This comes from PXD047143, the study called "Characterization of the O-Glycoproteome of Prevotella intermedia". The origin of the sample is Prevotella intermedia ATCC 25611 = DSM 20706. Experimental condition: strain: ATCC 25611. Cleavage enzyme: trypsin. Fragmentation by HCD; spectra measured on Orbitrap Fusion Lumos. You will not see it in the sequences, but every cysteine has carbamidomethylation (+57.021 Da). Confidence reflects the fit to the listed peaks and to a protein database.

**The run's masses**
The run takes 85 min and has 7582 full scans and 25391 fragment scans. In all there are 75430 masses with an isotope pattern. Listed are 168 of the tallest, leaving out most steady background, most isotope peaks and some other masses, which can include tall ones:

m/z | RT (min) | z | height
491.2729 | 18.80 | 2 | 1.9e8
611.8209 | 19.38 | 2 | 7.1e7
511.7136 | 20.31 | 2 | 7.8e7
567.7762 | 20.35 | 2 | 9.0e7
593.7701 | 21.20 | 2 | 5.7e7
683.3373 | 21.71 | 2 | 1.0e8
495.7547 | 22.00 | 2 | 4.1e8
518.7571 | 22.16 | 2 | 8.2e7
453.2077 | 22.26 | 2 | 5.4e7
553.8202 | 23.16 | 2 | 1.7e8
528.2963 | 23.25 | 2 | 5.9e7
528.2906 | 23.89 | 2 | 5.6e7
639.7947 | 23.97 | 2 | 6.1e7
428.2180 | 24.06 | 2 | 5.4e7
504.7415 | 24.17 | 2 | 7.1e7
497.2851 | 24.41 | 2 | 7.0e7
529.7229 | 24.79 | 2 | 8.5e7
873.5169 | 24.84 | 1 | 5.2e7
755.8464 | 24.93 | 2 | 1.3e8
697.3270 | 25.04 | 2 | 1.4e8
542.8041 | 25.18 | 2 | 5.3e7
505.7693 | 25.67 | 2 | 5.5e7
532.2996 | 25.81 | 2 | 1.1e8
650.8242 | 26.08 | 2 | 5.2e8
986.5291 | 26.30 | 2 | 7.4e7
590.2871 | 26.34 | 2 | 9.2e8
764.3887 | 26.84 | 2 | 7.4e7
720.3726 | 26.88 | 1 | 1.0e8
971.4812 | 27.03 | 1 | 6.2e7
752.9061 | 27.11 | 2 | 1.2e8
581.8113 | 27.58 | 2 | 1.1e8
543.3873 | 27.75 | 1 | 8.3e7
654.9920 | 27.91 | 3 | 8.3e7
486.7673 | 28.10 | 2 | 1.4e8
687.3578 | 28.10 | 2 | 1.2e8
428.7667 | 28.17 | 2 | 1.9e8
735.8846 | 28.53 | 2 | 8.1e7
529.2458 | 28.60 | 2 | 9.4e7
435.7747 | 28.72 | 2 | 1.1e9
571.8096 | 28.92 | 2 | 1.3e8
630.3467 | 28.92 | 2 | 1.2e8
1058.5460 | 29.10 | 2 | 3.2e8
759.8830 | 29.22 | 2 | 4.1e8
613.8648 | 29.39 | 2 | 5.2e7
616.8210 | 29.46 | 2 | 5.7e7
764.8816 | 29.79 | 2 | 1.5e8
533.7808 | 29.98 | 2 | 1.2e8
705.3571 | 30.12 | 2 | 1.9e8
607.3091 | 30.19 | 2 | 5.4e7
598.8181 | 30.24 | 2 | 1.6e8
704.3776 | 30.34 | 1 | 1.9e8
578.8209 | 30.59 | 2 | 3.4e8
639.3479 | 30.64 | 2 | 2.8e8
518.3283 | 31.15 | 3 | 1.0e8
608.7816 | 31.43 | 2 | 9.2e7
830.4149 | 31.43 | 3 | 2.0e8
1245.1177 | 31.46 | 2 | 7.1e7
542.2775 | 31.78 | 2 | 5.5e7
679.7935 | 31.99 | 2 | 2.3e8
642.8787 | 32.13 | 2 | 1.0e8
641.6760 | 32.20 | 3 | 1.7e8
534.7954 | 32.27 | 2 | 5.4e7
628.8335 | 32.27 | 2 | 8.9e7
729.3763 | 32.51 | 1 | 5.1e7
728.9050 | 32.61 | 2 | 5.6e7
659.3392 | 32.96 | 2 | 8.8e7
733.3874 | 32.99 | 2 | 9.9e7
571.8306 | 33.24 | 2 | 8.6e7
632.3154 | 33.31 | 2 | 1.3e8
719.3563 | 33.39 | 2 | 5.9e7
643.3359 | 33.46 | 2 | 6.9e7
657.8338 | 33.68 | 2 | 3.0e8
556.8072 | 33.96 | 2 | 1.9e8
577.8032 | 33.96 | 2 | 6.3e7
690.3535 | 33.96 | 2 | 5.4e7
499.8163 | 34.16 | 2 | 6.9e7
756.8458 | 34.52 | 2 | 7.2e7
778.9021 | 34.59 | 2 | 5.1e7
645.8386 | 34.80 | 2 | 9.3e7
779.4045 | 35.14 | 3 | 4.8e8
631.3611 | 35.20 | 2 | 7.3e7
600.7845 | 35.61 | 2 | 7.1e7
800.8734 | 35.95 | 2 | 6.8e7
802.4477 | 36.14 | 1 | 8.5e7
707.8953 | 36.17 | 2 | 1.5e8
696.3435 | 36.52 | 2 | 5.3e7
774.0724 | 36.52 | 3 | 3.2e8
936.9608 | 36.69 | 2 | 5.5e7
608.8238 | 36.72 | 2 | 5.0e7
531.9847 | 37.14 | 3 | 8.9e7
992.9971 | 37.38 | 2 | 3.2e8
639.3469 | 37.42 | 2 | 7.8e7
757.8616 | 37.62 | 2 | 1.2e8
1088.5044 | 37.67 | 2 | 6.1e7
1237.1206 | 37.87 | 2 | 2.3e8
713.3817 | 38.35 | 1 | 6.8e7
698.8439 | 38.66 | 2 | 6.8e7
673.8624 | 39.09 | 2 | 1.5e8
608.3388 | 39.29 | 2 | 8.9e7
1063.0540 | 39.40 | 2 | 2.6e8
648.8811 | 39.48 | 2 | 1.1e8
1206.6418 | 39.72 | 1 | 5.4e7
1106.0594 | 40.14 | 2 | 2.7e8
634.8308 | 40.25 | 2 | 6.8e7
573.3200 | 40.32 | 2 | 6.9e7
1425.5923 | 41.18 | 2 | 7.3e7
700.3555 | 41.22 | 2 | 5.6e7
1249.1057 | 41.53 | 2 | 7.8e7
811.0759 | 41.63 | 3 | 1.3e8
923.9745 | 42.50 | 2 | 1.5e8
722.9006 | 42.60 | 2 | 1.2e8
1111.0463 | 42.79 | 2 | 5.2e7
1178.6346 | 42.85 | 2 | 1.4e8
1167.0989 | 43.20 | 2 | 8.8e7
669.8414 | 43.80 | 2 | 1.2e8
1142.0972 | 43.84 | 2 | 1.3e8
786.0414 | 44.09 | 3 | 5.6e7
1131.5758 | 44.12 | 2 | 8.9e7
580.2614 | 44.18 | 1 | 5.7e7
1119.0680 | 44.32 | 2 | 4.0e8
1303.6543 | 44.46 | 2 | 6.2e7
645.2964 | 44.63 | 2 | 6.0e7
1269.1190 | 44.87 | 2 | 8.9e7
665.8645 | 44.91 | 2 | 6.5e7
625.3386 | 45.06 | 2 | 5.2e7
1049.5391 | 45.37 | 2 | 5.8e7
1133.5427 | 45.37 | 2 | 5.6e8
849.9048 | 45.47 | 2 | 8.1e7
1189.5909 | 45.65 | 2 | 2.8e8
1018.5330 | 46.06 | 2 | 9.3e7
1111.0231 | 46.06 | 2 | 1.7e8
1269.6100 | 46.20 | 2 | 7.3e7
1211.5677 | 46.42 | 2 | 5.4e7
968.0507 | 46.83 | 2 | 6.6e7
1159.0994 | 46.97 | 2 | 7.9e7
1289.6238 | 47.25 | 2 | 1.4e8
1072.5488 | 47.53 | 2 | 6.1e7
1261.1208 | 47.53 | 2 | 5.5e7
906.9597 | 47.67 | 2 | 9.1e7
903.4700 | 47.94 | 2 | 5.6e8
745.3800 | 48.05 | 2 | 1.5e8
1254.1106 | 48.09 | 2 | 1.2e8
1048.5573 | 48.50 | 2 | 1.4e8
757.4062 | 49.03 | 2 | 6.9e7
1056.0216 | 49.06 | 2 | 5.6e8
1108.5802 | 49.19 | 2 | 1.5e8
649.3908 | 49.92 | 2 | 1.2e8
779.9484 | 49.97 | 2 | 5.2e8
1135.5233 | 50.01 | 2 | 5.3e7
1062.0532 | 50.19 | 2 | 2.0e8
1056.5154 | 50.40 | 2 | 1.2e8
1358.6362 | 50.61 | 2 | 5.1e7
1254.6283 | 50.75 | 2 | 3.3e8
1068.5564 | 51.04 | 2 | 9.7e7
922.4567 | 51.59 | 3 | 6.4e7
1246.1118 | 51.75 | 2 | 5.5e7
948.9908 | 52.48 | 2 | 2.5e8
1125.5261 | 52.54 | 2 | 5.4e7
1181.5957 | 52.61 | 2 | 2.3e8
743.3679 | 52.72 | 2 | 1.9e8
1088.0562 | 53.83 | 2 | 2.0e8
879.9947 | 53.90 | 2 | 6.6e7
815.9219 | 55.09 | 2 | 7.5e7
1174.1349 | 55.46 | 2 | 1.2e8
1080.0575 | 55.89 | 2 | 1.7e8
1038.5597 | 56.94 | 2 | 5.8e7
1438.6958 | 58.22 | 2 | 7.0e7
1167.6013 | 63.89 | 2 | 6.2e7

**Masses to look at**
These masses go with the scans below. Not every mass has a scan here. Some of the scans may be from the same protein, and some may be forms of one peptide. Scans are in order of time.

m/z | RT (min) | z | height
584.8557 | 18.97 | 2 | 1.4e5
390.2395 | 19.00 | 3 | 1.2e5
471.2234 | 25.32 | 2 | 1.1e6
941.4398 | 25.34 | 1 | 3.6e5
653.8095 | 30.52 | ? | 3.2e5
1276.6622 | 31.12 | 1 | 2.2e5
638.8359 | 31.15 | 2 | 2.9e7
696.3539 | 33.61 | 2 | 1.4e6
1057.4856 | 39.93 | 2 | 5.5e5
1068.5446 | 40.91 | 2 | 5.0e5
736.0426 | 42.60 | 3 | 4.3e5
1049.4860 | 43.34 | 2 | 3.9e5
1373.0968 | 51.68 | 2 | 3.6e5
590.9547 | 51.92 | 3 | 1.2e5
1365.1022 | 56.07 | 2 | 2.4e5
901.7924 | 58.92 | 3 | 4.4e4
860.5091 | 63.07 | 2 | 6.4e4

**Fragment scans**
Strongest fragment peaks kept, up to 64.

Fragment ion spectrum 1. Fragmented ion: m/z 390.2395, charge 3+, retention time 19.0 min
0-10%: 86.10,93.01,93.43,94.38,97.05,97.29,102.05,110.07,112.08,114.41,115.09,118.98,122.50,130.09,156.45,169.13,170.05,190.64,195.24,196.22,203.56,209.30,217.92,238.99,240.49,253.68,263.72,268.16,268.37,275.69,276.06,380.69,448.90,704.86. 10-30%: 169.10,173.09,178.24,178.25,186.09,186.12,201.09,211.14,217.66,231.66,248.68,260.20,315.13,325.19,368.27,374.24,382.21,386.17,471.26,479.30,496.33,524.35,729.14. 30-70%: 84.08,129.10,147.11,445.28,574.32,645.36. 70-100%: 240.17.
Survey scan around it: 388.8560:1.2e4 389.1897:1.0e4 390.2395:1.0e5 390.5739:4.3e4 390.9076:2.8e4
Identified fragments:
- y1+, 147.11
- y2+, 260.20
- y3+, 374.24
- y4+, 445.28
- y5+, 574.32
- y6+, 645.36
- b2++, 129.10
- b5+, 524.35
- y1-NH3+, 130.09
- b2-NH3+, 240.17
- PAV internal, 268.16
- EAN internal, 315.13
- AEAN internal, 386.17
- imm. K-NH3, 84.08
- imm. L/I, 86.10
- imm. E, 102.05
Top candidate: KKPAVAEANIK, probability 99%

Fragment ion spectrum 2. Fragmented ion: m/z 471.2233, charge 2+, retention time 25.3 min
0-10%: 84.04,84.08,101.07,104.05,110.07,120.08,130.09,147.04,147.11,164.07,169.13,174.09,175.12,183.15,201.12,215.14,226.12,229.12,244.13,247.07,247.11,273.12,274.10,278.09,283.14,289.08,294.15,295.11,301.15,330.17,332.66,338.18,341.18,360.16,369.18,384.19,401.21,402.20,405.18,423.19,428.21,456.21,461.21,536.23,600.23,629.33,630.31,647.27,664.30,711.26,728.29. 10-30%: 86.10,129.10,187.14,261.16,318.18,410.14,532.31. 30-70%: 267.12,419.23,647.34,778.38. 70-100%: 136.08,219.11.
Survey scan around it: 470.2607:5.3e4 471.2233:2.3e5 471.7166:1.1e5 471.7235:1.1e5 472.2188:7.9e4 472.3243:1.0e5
Identified fragments:
- y1+, 147.11
- y2+, 261.16
- y3+, 318.18
- y4+, 419.23
- y5+, 532.31
- y6+, 647.34
- y7+, 778.38
- b2+, 295.11
- b3+, 410.14
- y1-H2O+, 129.10
- y1-NH3+, 130.09
- y2-NH3+, 244.13
- y3-NH3+, 301.15
- y4-H2O+, 401.21
- y4-NH3+, 402.20
- y6-H2O+, 629.33
- y6-NH3+, 630.31
- a2+, 267.12
- IT-CO internal, 187.14
- DI-CO internal, 201.12
- IT internal, 215.14
- DI internal, 229.12
- MD internal, 247.07
- TGN internal, 273.12
- DIT internal, 330.17
- MDI internal, 360.16
- MDIT internal, 461.21
- imm. K-NH3, 84.08
- imm. L/I, 86.10
- imm. M, 104.05
- imm. Y, 136.08
Top candidate: YMDITGNK, probability 99%

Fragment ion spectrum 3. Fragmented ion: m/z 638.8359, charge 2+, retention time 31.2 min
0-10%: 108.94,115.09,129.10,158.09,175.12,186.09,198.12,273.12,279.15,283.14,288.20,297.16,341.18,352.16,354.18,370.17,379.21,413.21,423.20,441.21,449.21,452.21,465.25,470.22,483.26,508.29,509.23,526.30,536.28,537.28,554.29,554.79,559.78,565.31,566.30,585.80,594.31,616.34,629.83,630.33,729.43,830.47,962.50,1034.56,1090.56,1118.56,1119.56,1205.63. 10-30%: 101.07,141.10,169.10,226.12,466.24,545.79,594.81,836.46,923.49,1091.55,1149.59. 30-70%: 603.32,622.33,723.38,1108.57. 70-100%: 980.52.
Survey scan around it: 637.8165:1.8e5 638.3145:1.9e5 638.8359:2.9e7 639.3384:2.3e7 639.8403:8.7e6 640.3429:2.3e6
Identified fragments:
- y1+, 175.12
- y3+, 379.21
- y4+, 466.24
- y5+, 565.31
- y6+, 622.33
- y7+, 723.38
- y8+, 836.46
- y9+, 923.49
- y10+, 980.52
- y11+, 1108.57
- y11++, 554.79
- y12+, 1205.63
- y12++, 603.32
- b2+, 169.10
- b3+, 297.16
- b4+, 354.18
- b5+, 441.21
- b6+, 554.29
- y1-NH3+, 158.09
- y4-NH3+, 449.21
- y10-H2O+, 962.50
- y11-H2O+, 1090.56
- y11-NH3+, 1091.55
- y11-H2O++, 545.79
- y12-H2O++, 594.31
- y12-NH3++, 594.81
- b3-H2O+, 279.15
- b5-H2O+, 423.20
- b6-H2O+, 536.28
- a2+, 141.10
- a5+, 413.21
- a6+, 526.30
- parent-H2O++, 629.83
- QG internal, 186.09
- PQ-CO internal, 198.12
- PQ internal, 226.12
- QGS internal, 273.12
- PQG internal, 283.14
- PQGS internal, 370.17
- PQGSL internal, 483.26
- imm. Q, 101.07
- parent-H2O++ isotope, 630.33
Top candidate: APQGSLTGVSGFR, probability 99%
Likely also present: KDGFTLAQEIR (2+, m/z 639.34): y2+ 288.20, y5+ 616.34, y6+ 729.43, y7+ 830.47, y9+ 1034.56, y10+ 1149.59

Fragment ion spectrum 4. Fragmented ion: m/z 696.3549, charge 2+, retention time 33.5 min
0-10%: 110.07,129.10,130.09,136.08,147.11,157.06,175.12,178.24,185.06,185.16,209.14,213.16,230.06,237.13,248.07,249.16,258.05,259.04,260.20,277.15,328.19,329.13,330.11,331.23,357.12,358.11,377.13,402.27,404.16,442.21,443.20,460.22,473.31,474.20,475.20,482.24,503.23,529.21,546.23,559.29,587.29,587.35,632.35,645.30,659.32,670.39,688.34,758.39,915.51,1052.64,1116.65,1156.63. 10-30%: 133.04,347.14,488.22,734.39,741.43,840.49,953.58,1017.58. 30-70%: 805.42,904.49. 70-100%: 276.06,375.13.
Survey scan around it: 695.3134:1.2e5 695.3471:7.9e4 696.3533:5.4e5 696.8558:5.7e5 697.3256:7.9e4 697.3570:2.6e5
Identified fragments:
- y1+, 147.11
- y2+, 260.20
- y3+, 331.23
- y4+, 402.27
- y5+, 473.31
- y6+, 587.35
- y7+, 734.39
- y8+, 805.42
- y9+, 904.49
- y10+, 1017.58
- y11+, 1116.65
- b2+, 276.06
- b3+, 375.13
- b4+, 488.22
- b5+, 587.29
- y1-H2O+, 129.10
- y1-NH3+, 130.09
- y7-CH4SO+, 670.39
- y8-CH4SO+, 741.43
- y9-CH4SO+, 840.49
- y10-CH4SO+, 953.58
- y11-CH4SO+, 1052.64
- b2-H2O+, 258.05
- b3-H2O+, 357.12
- a1+, 133.04
- a2+, 248.07
- a3+, 347.14
- a4+, 460.22
- a5+, 559.29
- VL-CO internal, 185.16
- VL internal, 213.16
- DVL internal, 328.19
- AM[Oxidation]NA internal, 404.16
Top candidate: CDVLVAM[Oxidation]NAAALK, probability 99%

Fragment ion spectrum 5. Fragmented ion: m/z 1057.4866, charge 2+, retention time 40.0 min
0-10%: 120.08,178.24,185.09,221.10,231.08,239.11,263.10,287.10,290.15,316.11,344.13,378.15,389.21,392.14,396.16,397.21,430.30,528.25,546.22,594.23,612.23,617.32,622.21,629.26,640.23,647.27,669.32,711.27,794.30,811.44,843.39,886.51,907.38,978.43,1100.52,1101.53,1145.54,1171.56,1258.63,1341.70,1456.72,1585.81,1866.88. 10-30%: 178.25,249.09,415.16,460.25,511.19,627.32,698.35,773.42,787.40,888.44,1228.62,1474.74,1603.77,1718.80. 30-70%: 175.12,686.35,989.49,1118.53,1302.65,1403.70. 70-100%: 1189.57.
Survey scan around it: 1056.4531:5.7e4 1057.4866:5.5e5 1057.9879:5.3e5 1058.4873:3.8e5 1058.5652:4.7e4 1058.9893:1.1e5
Identified fragments:
- y1+, 175.12
- y2+, 290.15
- y3+, 389.21
- y4+, 460.25
- y6+, 686.35
- y7+, 787.40
- y8+, 888.44
- y9+, 989.49
- y10+, 1118.53
- y11+, 1189.57
- y12+, 1302.65
- y13+, 1403.70
- y14+, 1474.74
- y15+, 1603.77
- y16+, 1718.80
- b2+, 249.09
- b3+, 396.16
- b4+, 511.19
- b5+, 640.23
- b6+, 711.27
- y6-NH3+, 669.32
- y10-H2O+, 1100.52
- y11-H2O+, 1171.56
- y14-H2O+, 1456.72
- b2-CH4SO+, 185.09
- b2-H2O+, 231.08
- b3-H2O+, 378.15
- b5-H2O+, 622.21
- b6-CH4SO+, 647.27
- b7-H2O+, 794.30
- b8-H2O+, 907.38
- b9-H2O+, 978.43
- a2+, 221.10
- a5+, 612.23
- FD internal, 263.10
- DEA internal, 316.11
- FDE internal, 392.14
- PEAV internal, 397.21
- imm. F, 120.08
- y10-H2O+ isotope, 1101.53
Top candidate: M[Oxidation]TFDEATLAETTTPEAVDR, probability 99%

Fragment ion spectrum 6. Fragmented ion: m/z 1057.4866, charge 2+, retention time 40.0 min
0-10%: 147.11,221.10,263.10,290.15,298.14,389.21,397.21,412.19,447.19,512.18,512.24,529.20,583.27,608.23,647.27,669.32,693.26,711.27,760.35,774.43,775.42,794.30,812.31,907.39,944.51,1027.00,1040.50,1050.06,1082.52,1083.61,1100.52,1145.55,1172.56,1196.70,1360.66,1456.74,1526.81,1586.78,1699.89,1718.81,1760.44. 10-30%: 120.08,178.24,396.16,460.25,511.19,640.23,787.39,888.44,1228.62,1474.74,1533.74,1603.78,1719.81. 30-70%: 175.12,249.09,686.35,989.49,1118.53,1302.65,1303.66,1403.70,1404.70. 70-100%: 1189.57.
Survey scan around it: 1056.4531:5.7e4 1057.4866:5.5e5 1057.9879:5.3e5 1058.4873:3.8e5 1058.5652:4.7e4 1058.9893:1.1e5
Same precursor as scan 5 and at about the same time. Shared peaks include scan 5's y9+, y10+, y11+, y12+, y13+, y14+, y15+ and y16+.
Identified fragments:
- y1+, 175.12
- y2+, 290.15
- y3+, 389.21
- y4+, 460.25
- y6+, 686.35
- y7+, 787.39
- y8+, 888.44
- y9+, 989.49
- y10+, 1118.53
- y11+, 1189.57
- y12+, 1302.65
- y13+, 1403.70
- y14+, 1474.74
- y15+, 1603.78
- y16+, 1718.81
- b2+, 249.09
- b3+, 396.16
- b4+, 511.19
- b5+, 640.23
- b6+, 711.27
- b7+, 812.31
- y6-NH3+, 669.32
- y10-H2O+, 1100.52
- y14-H2O+, 1456.74
- b4-CH4SO+, 447.19
- b6-CH4SO+, 647.27
- b6-H2O+, 693.26
- b7-H2O+, 794.30
- b8-H2O+, 907.39
- a2+, 221.10
- FD internal, 263.10
- PEA internal, 298.14
- PEAV internal, 397.21
- PEAVD internal, 512.24
- imm. F, 120.08
- y12+ isotope, 1303.66
- y13+ isotope, 1404.70
- y16+ isotope, 1719.81
Top candidate: M[Oxidation]TFDEATLAETTTPEAVDR, probability 99%

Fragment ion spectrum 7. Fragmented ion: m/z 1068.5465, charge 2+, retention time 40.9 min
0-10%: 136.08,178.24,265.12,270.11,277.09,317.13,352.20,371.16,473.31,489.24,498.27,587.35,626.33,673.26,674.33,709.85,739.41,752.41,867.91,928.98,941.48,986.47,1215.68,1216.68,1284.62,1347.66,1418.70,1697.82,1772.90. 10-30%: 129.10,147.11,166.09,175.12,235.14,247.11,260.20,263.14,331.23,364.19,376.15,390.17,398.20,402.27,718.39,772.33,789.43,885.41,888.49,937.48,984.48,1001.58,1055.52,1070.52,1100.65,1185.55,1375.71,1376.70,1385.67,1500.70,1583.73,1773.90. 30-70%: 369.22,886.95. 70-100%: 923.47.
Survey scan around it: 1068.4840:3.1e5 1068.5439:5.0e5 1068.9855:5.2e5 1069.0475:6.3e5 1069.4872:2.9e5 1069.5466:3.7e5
Relative to scan 4, the neutral mass is about 744.38 Da heavier. Shared peaks include that scan's y1+, y2+, y3+, y4+, y5+ and y6+.
Identified fragments:
- y1+, 147.11
- y2+, 260.20
- y3+, 331.23
- y4+, 402.27
- y5+, 473.31
- y6+, 587.35
- y7+, 718.39
- y8+, 789.43
- y9+, 888.49
- y10+, 1001.58
- y11+, 1100.65
- y12+, 1215.68
- y13+, 1375.71
- y14++, 752.41
- y17+, 1772.90
- y17++, 886.95
- y18++, 937.48
- b2+, 263.14
- b3+, 364.19
- b12+, 1347.66
- b12++, 674.33
- b13+, 1418.70
- b13++, 709.85
- b16++, 867.91
- y1-H2O+, 129.10
- a2+, 235.14
- PGD internal, 270.11
- AMN internal, 317.13
- TPGD internal, 371.16
- PGDK internal, 398.20
- PGDKCD internal, 673.26
- imm. Y, 136.08
- y12+ isotope, 1216.68
- y13+ isotope, 1376.70
- y17+ isotope, 1773.90
Top candidate: VYTPGDKCDVLVAMNAAALK, probability 99%

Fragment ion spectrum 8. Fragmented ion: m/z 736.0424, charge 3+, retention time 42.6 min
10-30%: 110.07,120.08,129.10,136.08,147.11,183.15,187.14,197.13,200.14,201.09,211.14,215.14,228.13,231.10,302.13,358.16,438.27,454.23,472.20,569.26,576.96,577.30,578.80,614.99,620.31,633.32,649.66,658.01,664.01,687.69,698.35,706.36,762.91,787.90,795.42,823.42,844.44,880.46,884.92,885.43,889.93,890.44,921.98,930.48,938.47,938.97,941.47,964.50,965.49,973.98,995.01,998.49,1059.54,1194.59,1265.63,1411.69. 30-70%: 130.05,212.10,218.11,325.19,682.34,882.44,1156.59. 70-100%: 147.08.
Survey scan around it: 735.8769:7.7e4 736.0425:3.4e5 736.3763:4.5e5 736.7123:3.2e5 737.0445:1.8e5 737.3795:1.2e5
Identified fragments:
- y1+, 147.08
- y2+, 218.11
- y12+, 1411.69
- y15++, 884.92
- y16++, 941.47
- y17++, 998.49
- y18+++, 698.35
- b2+, 211.14
- b3+, 325.19
- b4+, 438.27
- b6+, 682.34
- b7+, 795.42
- b13++, 762.91
- b14++, 844.44
- b16++, 930.48
- b17++, 995.01
- y1-NH3+, 130.05
- y2-NH3+, 201.09
- b16-NH3++, 921.98
- a2+, 183.15
- NL-CO internal, 200.14
- PN internal, 212.10
- NL internal, 228.13
- TE internal, 231.10
- ATE internal, 302.13
- LED internal, 358.16
- PNLE internal, 454.23
- NLED internal, 472.20
- PNLED internal, 569.26
- imm. H, 110.07
- imm. Y, 136.08
- y15++ isotope, 885.43
Top candidate: LPNLEDLPEIRPHYATEAQ, probability 99%

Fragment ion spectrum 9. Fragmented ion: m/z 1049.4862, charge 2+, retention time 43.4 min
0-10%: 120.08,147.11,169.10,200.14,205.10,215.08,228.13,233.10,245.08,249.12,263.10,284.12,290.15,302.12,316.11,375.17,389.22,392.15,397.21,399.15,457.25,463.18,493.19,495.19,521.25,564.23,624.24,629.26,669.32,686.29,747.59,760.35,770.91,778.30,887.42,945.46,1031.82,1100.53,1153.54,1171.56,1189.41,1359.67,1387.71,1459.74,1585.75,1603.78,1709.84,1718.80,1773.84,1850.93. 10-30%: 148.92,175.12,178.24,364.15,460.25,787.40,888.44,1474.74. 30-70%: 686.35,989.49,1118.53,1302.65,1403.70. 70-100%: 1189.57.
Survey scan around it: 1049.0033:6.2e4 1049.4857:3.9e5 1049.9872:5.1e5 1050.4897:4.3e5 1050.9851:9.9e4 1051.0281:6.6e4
Compared with scan 5, this peptide measures about 16.00 Da lighter. Recurring here: that scan's y9+, y10+, y11+, y12+, y13+, y14+, y15+ and y16+. Shifted by that mass: scan 5's b2+ to 233.10, b4+ to 495.19, b5+ to 624.24.
Identified fragments:
- y1+, 175.12
- y2+, 290.15
- y3+, 389.22
- y4+, 460.25
- y6+, 686.35
- y7+, 787.40
- y8+, 888.44
- y9+, 989.49
- y10+, 1118.53
- y11+, 1189.57
- y12+, 1302.65
- y13+, 1403.70
- y14+, 1474.74
- y15+, 1603.78
- y16+, 1718.80
- b2+, 233.10
- b4+, 495.19
- b5+, 624.24
- y6-NH3+, 669.32
- y10-H2O+, 1100.53
- y11-H2O+, 1171.56
- b2-H2O+, 215.08
- b7-H2O+, 778.30
- a2+, 205.10
- DE internal, 245.08
- TF internal, 249.12
- FD internal, 263.10
- DEA internal, 316.11
- TFD internal, 364.15
- FDE internal, 392.15
- PEAV internal, 397.21
- FDEA internal, 463.18
- TFDE internal, 493.19
- imm. F, 120.08
Top candidate: MTFDEATLAETTTPEAVDR, probability 99%

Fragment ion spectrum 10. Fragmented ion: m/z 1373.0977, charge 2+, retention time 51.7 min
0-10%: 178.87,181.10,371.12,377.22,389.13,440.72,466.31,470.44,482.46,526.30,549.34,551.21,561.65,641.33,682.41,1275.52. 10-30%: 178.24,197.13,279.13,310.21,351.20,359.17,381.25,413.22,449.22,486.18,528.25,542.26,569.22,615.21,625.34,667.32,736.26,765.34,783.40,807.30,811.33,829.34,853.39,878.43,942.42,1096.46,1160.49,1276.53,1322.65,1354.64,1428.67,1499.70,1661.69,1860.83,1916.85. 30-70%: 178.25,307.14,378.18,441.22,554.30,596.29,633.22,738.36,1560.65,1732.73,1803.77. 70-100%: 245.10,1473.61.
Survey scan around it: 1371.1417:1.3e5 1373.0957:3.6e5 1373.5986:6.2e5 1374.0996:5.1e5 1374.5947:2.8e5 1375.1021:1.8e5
Identified fragments:
- y2+, 307.14
- y3+, 378.18
- y4+, 449.22
- y5+, 596.29
- y6+, 667.32
- y7+, 738.36
- y8+, 853.39
- y10+, 1160.49
- y11+, 1275.52
- y13+, 1473.61
- y14+, 1560.65
- y15+, 1661.69
- y16+, 1732.73
- y17+, 1803.77
- y18+, 1916.85
- b4+, 389.13
- b5+, 486.18
- b6+, 633.22
- b8+, 829.34
- b9+, 942.42
- b4-H2O+, 371.12
- b6-CH4SO+, 569.22
- b6-H2O+, 615.21
- b8-CH4SO+, 765.34
- b8-H2O+, 811.33
- b9-CH4SO+, 878.43
- PV internal, 197.13
- PM[Oxidation] internal, 245.10
- PVI internal, 310.21
- PVIA internal, 381.25
- PM[Oxidation]PV internal, 441.22
- PM[Oxidation]PVI internal, 554.30
- PM[Oxidation]PVIA internal, 625.34
- PTDCFD internal, 736.26
- y11+ isotope, 1276.53
Top candidate: N[Deamidated]GESPM[Oxidation]PVIAATSPTDCFDAAFAACK, probability 98%

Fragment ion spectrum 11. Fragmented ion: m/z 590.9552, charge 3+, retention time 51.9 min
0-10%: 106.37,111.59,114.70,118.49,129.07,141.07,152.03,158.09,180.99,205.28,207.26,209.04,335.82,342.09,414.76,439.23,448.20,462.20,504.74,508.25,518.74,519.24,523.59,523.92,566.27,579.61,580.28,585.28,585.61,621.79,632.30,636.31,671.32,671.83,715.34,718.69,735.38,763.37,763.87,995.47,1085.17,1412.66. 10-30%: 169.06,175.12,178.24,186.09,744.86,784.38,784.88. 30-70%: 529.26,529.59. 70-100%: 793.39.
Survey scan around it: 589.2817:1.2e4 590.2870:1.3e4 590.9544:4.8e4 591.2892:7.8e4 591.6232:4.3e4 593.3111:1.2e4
Identified fragments:
- y1+, 175.12
- y4+, 508.25
- y5+, 636.31
- y6+, 735.38
- y10++, 621.79
- y11++, 671.32
- y12++, 744.86
- y13++, 793.39
- y13+++, 529.26
- b2+, 186.09
- y13-H2O++, 784.38
- y13-NH3++, 784.88
- b2-NH3+, 169.06
- a2+, 158.09
- parent-NH3+++, 585.28
- QGFE internal, 462.20
- y13+++ isotope, 529.59
- y11++ isotope, 671.83
Top candidate: GQPFVVQELVQGFER with a calcium ion in place of two protons (+37.947 Da) (unlocalised), probability 90%

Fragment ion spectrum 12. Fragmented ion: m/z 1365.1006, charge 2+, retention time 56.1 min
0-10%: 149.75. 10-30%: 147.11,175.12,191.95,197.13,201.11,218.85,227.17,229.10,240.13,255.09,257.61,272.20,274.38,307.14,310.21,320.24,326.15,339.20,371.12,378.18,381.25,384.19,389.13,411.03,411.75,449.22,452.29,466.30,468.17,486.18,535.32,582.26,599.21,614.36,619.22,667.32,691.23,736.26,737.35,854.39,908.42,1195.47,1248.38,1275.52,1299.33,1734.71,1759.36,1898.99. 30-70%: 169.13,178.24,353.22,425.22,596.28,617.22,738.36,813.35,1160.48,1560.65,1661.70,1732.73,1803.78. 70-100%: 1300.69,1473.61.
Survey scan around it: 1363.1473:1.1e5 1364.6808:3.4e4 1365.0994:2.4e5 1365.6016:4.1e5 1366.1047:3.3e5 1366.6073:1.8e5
Relative to scan 10, this peptide measures about 15.99 Da lighter. Recurring here: that scan's y7+, y10+, y11+, y13+, y14+, y15+, y16+ and y17+. Shifted by that mass: that scan's b6+ to 617.22, b8+ to 813.35.
Identified fragments:
- y1+, 147.11
- y2+, 307.14
- y3+, 378.18
- y4+, 449.22
- y5+, 596.28
- y6+, 667.32
- y7+, 738.36
- y10+, 1160.48
- y11+, 1275.52
- y13+, 1473.61
- y14+, 1560.65
- y15+, 1661.70
- y16+, 1732.73
- y17+, 1803.78
- b4+, 389.13
- b5+, 486.18
- b6+, 617.22
- b8+, 813.35
- b4-H2O+, 371.12
- b5-H2O+, 468.17
- b6-H2O+, 599.21
- b9-H2O+, 908.42
- PV-CO internal, 169.13
- PV internal, 197.13
- PM-CO internal, 201.11
- PM internal, 229.10
- PVI internal, 310.21
- PMP internal, 326.15
- PVIA internal, 381.25
- PMPV internal, 425.22
- PVIAA internal, 452.29
- PTDCFD internal, 736.26
Top candidate: N[Deamidated]GESPMPVIAATSPTDCFDAAFAACK, probability 98%

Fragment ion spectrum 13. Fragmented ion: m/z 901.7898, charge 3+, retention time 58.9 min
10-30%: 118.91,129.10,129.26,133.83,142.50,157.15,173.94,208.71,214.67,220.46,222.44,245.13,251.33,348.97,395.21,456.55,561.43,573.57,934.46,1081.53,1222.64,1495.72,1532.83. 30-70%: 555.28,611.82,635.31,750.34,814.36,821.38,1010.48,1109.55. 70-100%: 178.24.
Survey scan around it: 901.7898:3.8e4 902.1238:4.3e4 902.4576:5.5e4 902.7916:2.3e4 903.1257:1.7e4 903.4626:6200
Identified fragments:
- y6+, 635.31
- y7+, 750.34
- y8+, 821.38
- y9+, 934.46
- y10+, 1081.53
- b7+, 814.36
- b9+, 1010.48
- b10+, 1109.55
- b10++, 555.28
- b11+, 1222.64
- b11++, 611.82
- y1-H2O+, 129.10
Top candidate: MALEHMTPVVLLTDAFIAN[Deamidated]GSSAWK, probability 90%

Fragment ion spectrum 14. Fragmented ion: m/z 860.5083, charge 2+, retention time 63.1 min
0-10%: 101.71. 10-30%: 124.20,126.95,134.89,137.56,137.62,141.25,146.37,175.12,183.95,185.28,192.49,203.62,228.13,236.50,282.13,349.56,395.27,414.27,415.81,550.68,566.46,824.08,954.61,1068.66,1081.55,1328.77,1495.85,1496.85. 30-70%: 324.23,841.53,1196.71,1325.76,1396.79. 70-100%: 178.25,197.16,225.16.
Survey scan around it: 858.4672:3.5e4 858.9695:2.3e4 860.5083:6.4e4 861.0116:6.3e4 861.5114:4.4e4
Identified fragments:
- y1+, 175.12
- y8+, 841.53
- y9+, 954.61
- y10+, 1068.66
- y11+, 1196.71
- y12+, 1325.76
- y13+, 1396.79
- y14+, 1495.85
- b2+, 225.16
- b3+, 324.23
- b4+, 395.27
- a2+, 197.16
- NL internal, 228.13
- y14+ isotope, 1496.85
Top candidate: [Delta:H(2)C(2)]-VVVAEQNLGQLAALLR, probability 85%

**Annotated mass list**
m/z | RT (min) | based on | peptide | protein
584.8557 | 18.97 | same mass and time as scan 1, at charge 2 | KKPAVAEANIK | MFS transporter (A0AAJ3RU51)
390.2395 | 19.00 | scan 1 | KKPAVAEANIK | MFS transporter (A0AAJ3RU51)
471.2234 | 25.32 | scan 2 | YMDITGNK | MFS transporter (A0AAJ3RU51)
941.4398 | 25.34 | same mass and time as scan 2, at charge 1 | YMDITGNK | MFS transporter (A0AAJ3RU51)
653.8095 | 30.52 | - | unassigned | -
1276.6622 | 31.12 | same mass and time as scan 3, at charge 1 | APQGSLTGVSGFR | MFS transporter (A0AAJ3RU51)
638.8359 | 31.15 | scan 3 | APQGSLTGVSGFR | MFS transporter (A0AAJ3RU51)
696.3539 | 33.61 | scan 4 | CDVLVAM[Oxidation]NAAALK | MFS transporter (A0AAJ3RU51)
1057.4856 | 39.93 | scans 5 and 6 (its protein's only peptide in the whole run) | M[Oxidation]TFDEATLAETTTPEAVDR | Metal-binding protein (A0A2M8M8A9) (rests on one peptide)
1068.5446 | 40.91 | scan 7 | VYTPGDKCDVLVAMNAAALK | MFS transporter (A0AAJ3RU51)
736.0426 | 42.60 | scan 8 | LPNLEDLPEIRPHYATEAQ | a variant or close relative of MFS transporter (A0AAJ3RU51)
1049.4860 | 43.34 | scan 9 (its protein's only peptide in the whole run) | MTFDEATLAETTTPEAVDR | Metal-binding protein (A0A2M8M8A9) (rests on one peptide)
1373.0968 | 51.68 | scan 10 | N[Deamidated]GESPM[Oxidation]PVIAATSPTDCFDAAFAACK | MFS transporter (A0AAJ3RU51)
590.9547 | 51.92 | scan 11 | GQPFVVQELVQGFER + a calcium ion in place of two protons (+37.947 Da) (site open) | MFS transporter (A0AAJ3RU51)
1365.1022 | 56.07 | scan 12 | N[Deamidated]GESPMPVIAATSPTDCFDAAFAACK | MFS transporter (A0AAJ3RU51)
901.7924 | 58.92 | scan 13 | MALEHMTPVVLLTDAFIAN[Deamidated]GSSAWK | MFS transporter (A0AAJ3RU51)
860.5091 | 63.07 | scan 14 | [Delta:H(2)C(2)]-VVVAEQNLGQLAALLR | MFS transporter (A0AAJ3RU51)

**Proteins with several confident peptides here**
- Scans 1, 2, 3, 4, 7, 8, 10, 11, 12, 13 and 14: 10 peptides of MFS transporter (CTM53_06380, A0AAJ3RU51) or of its close relatives.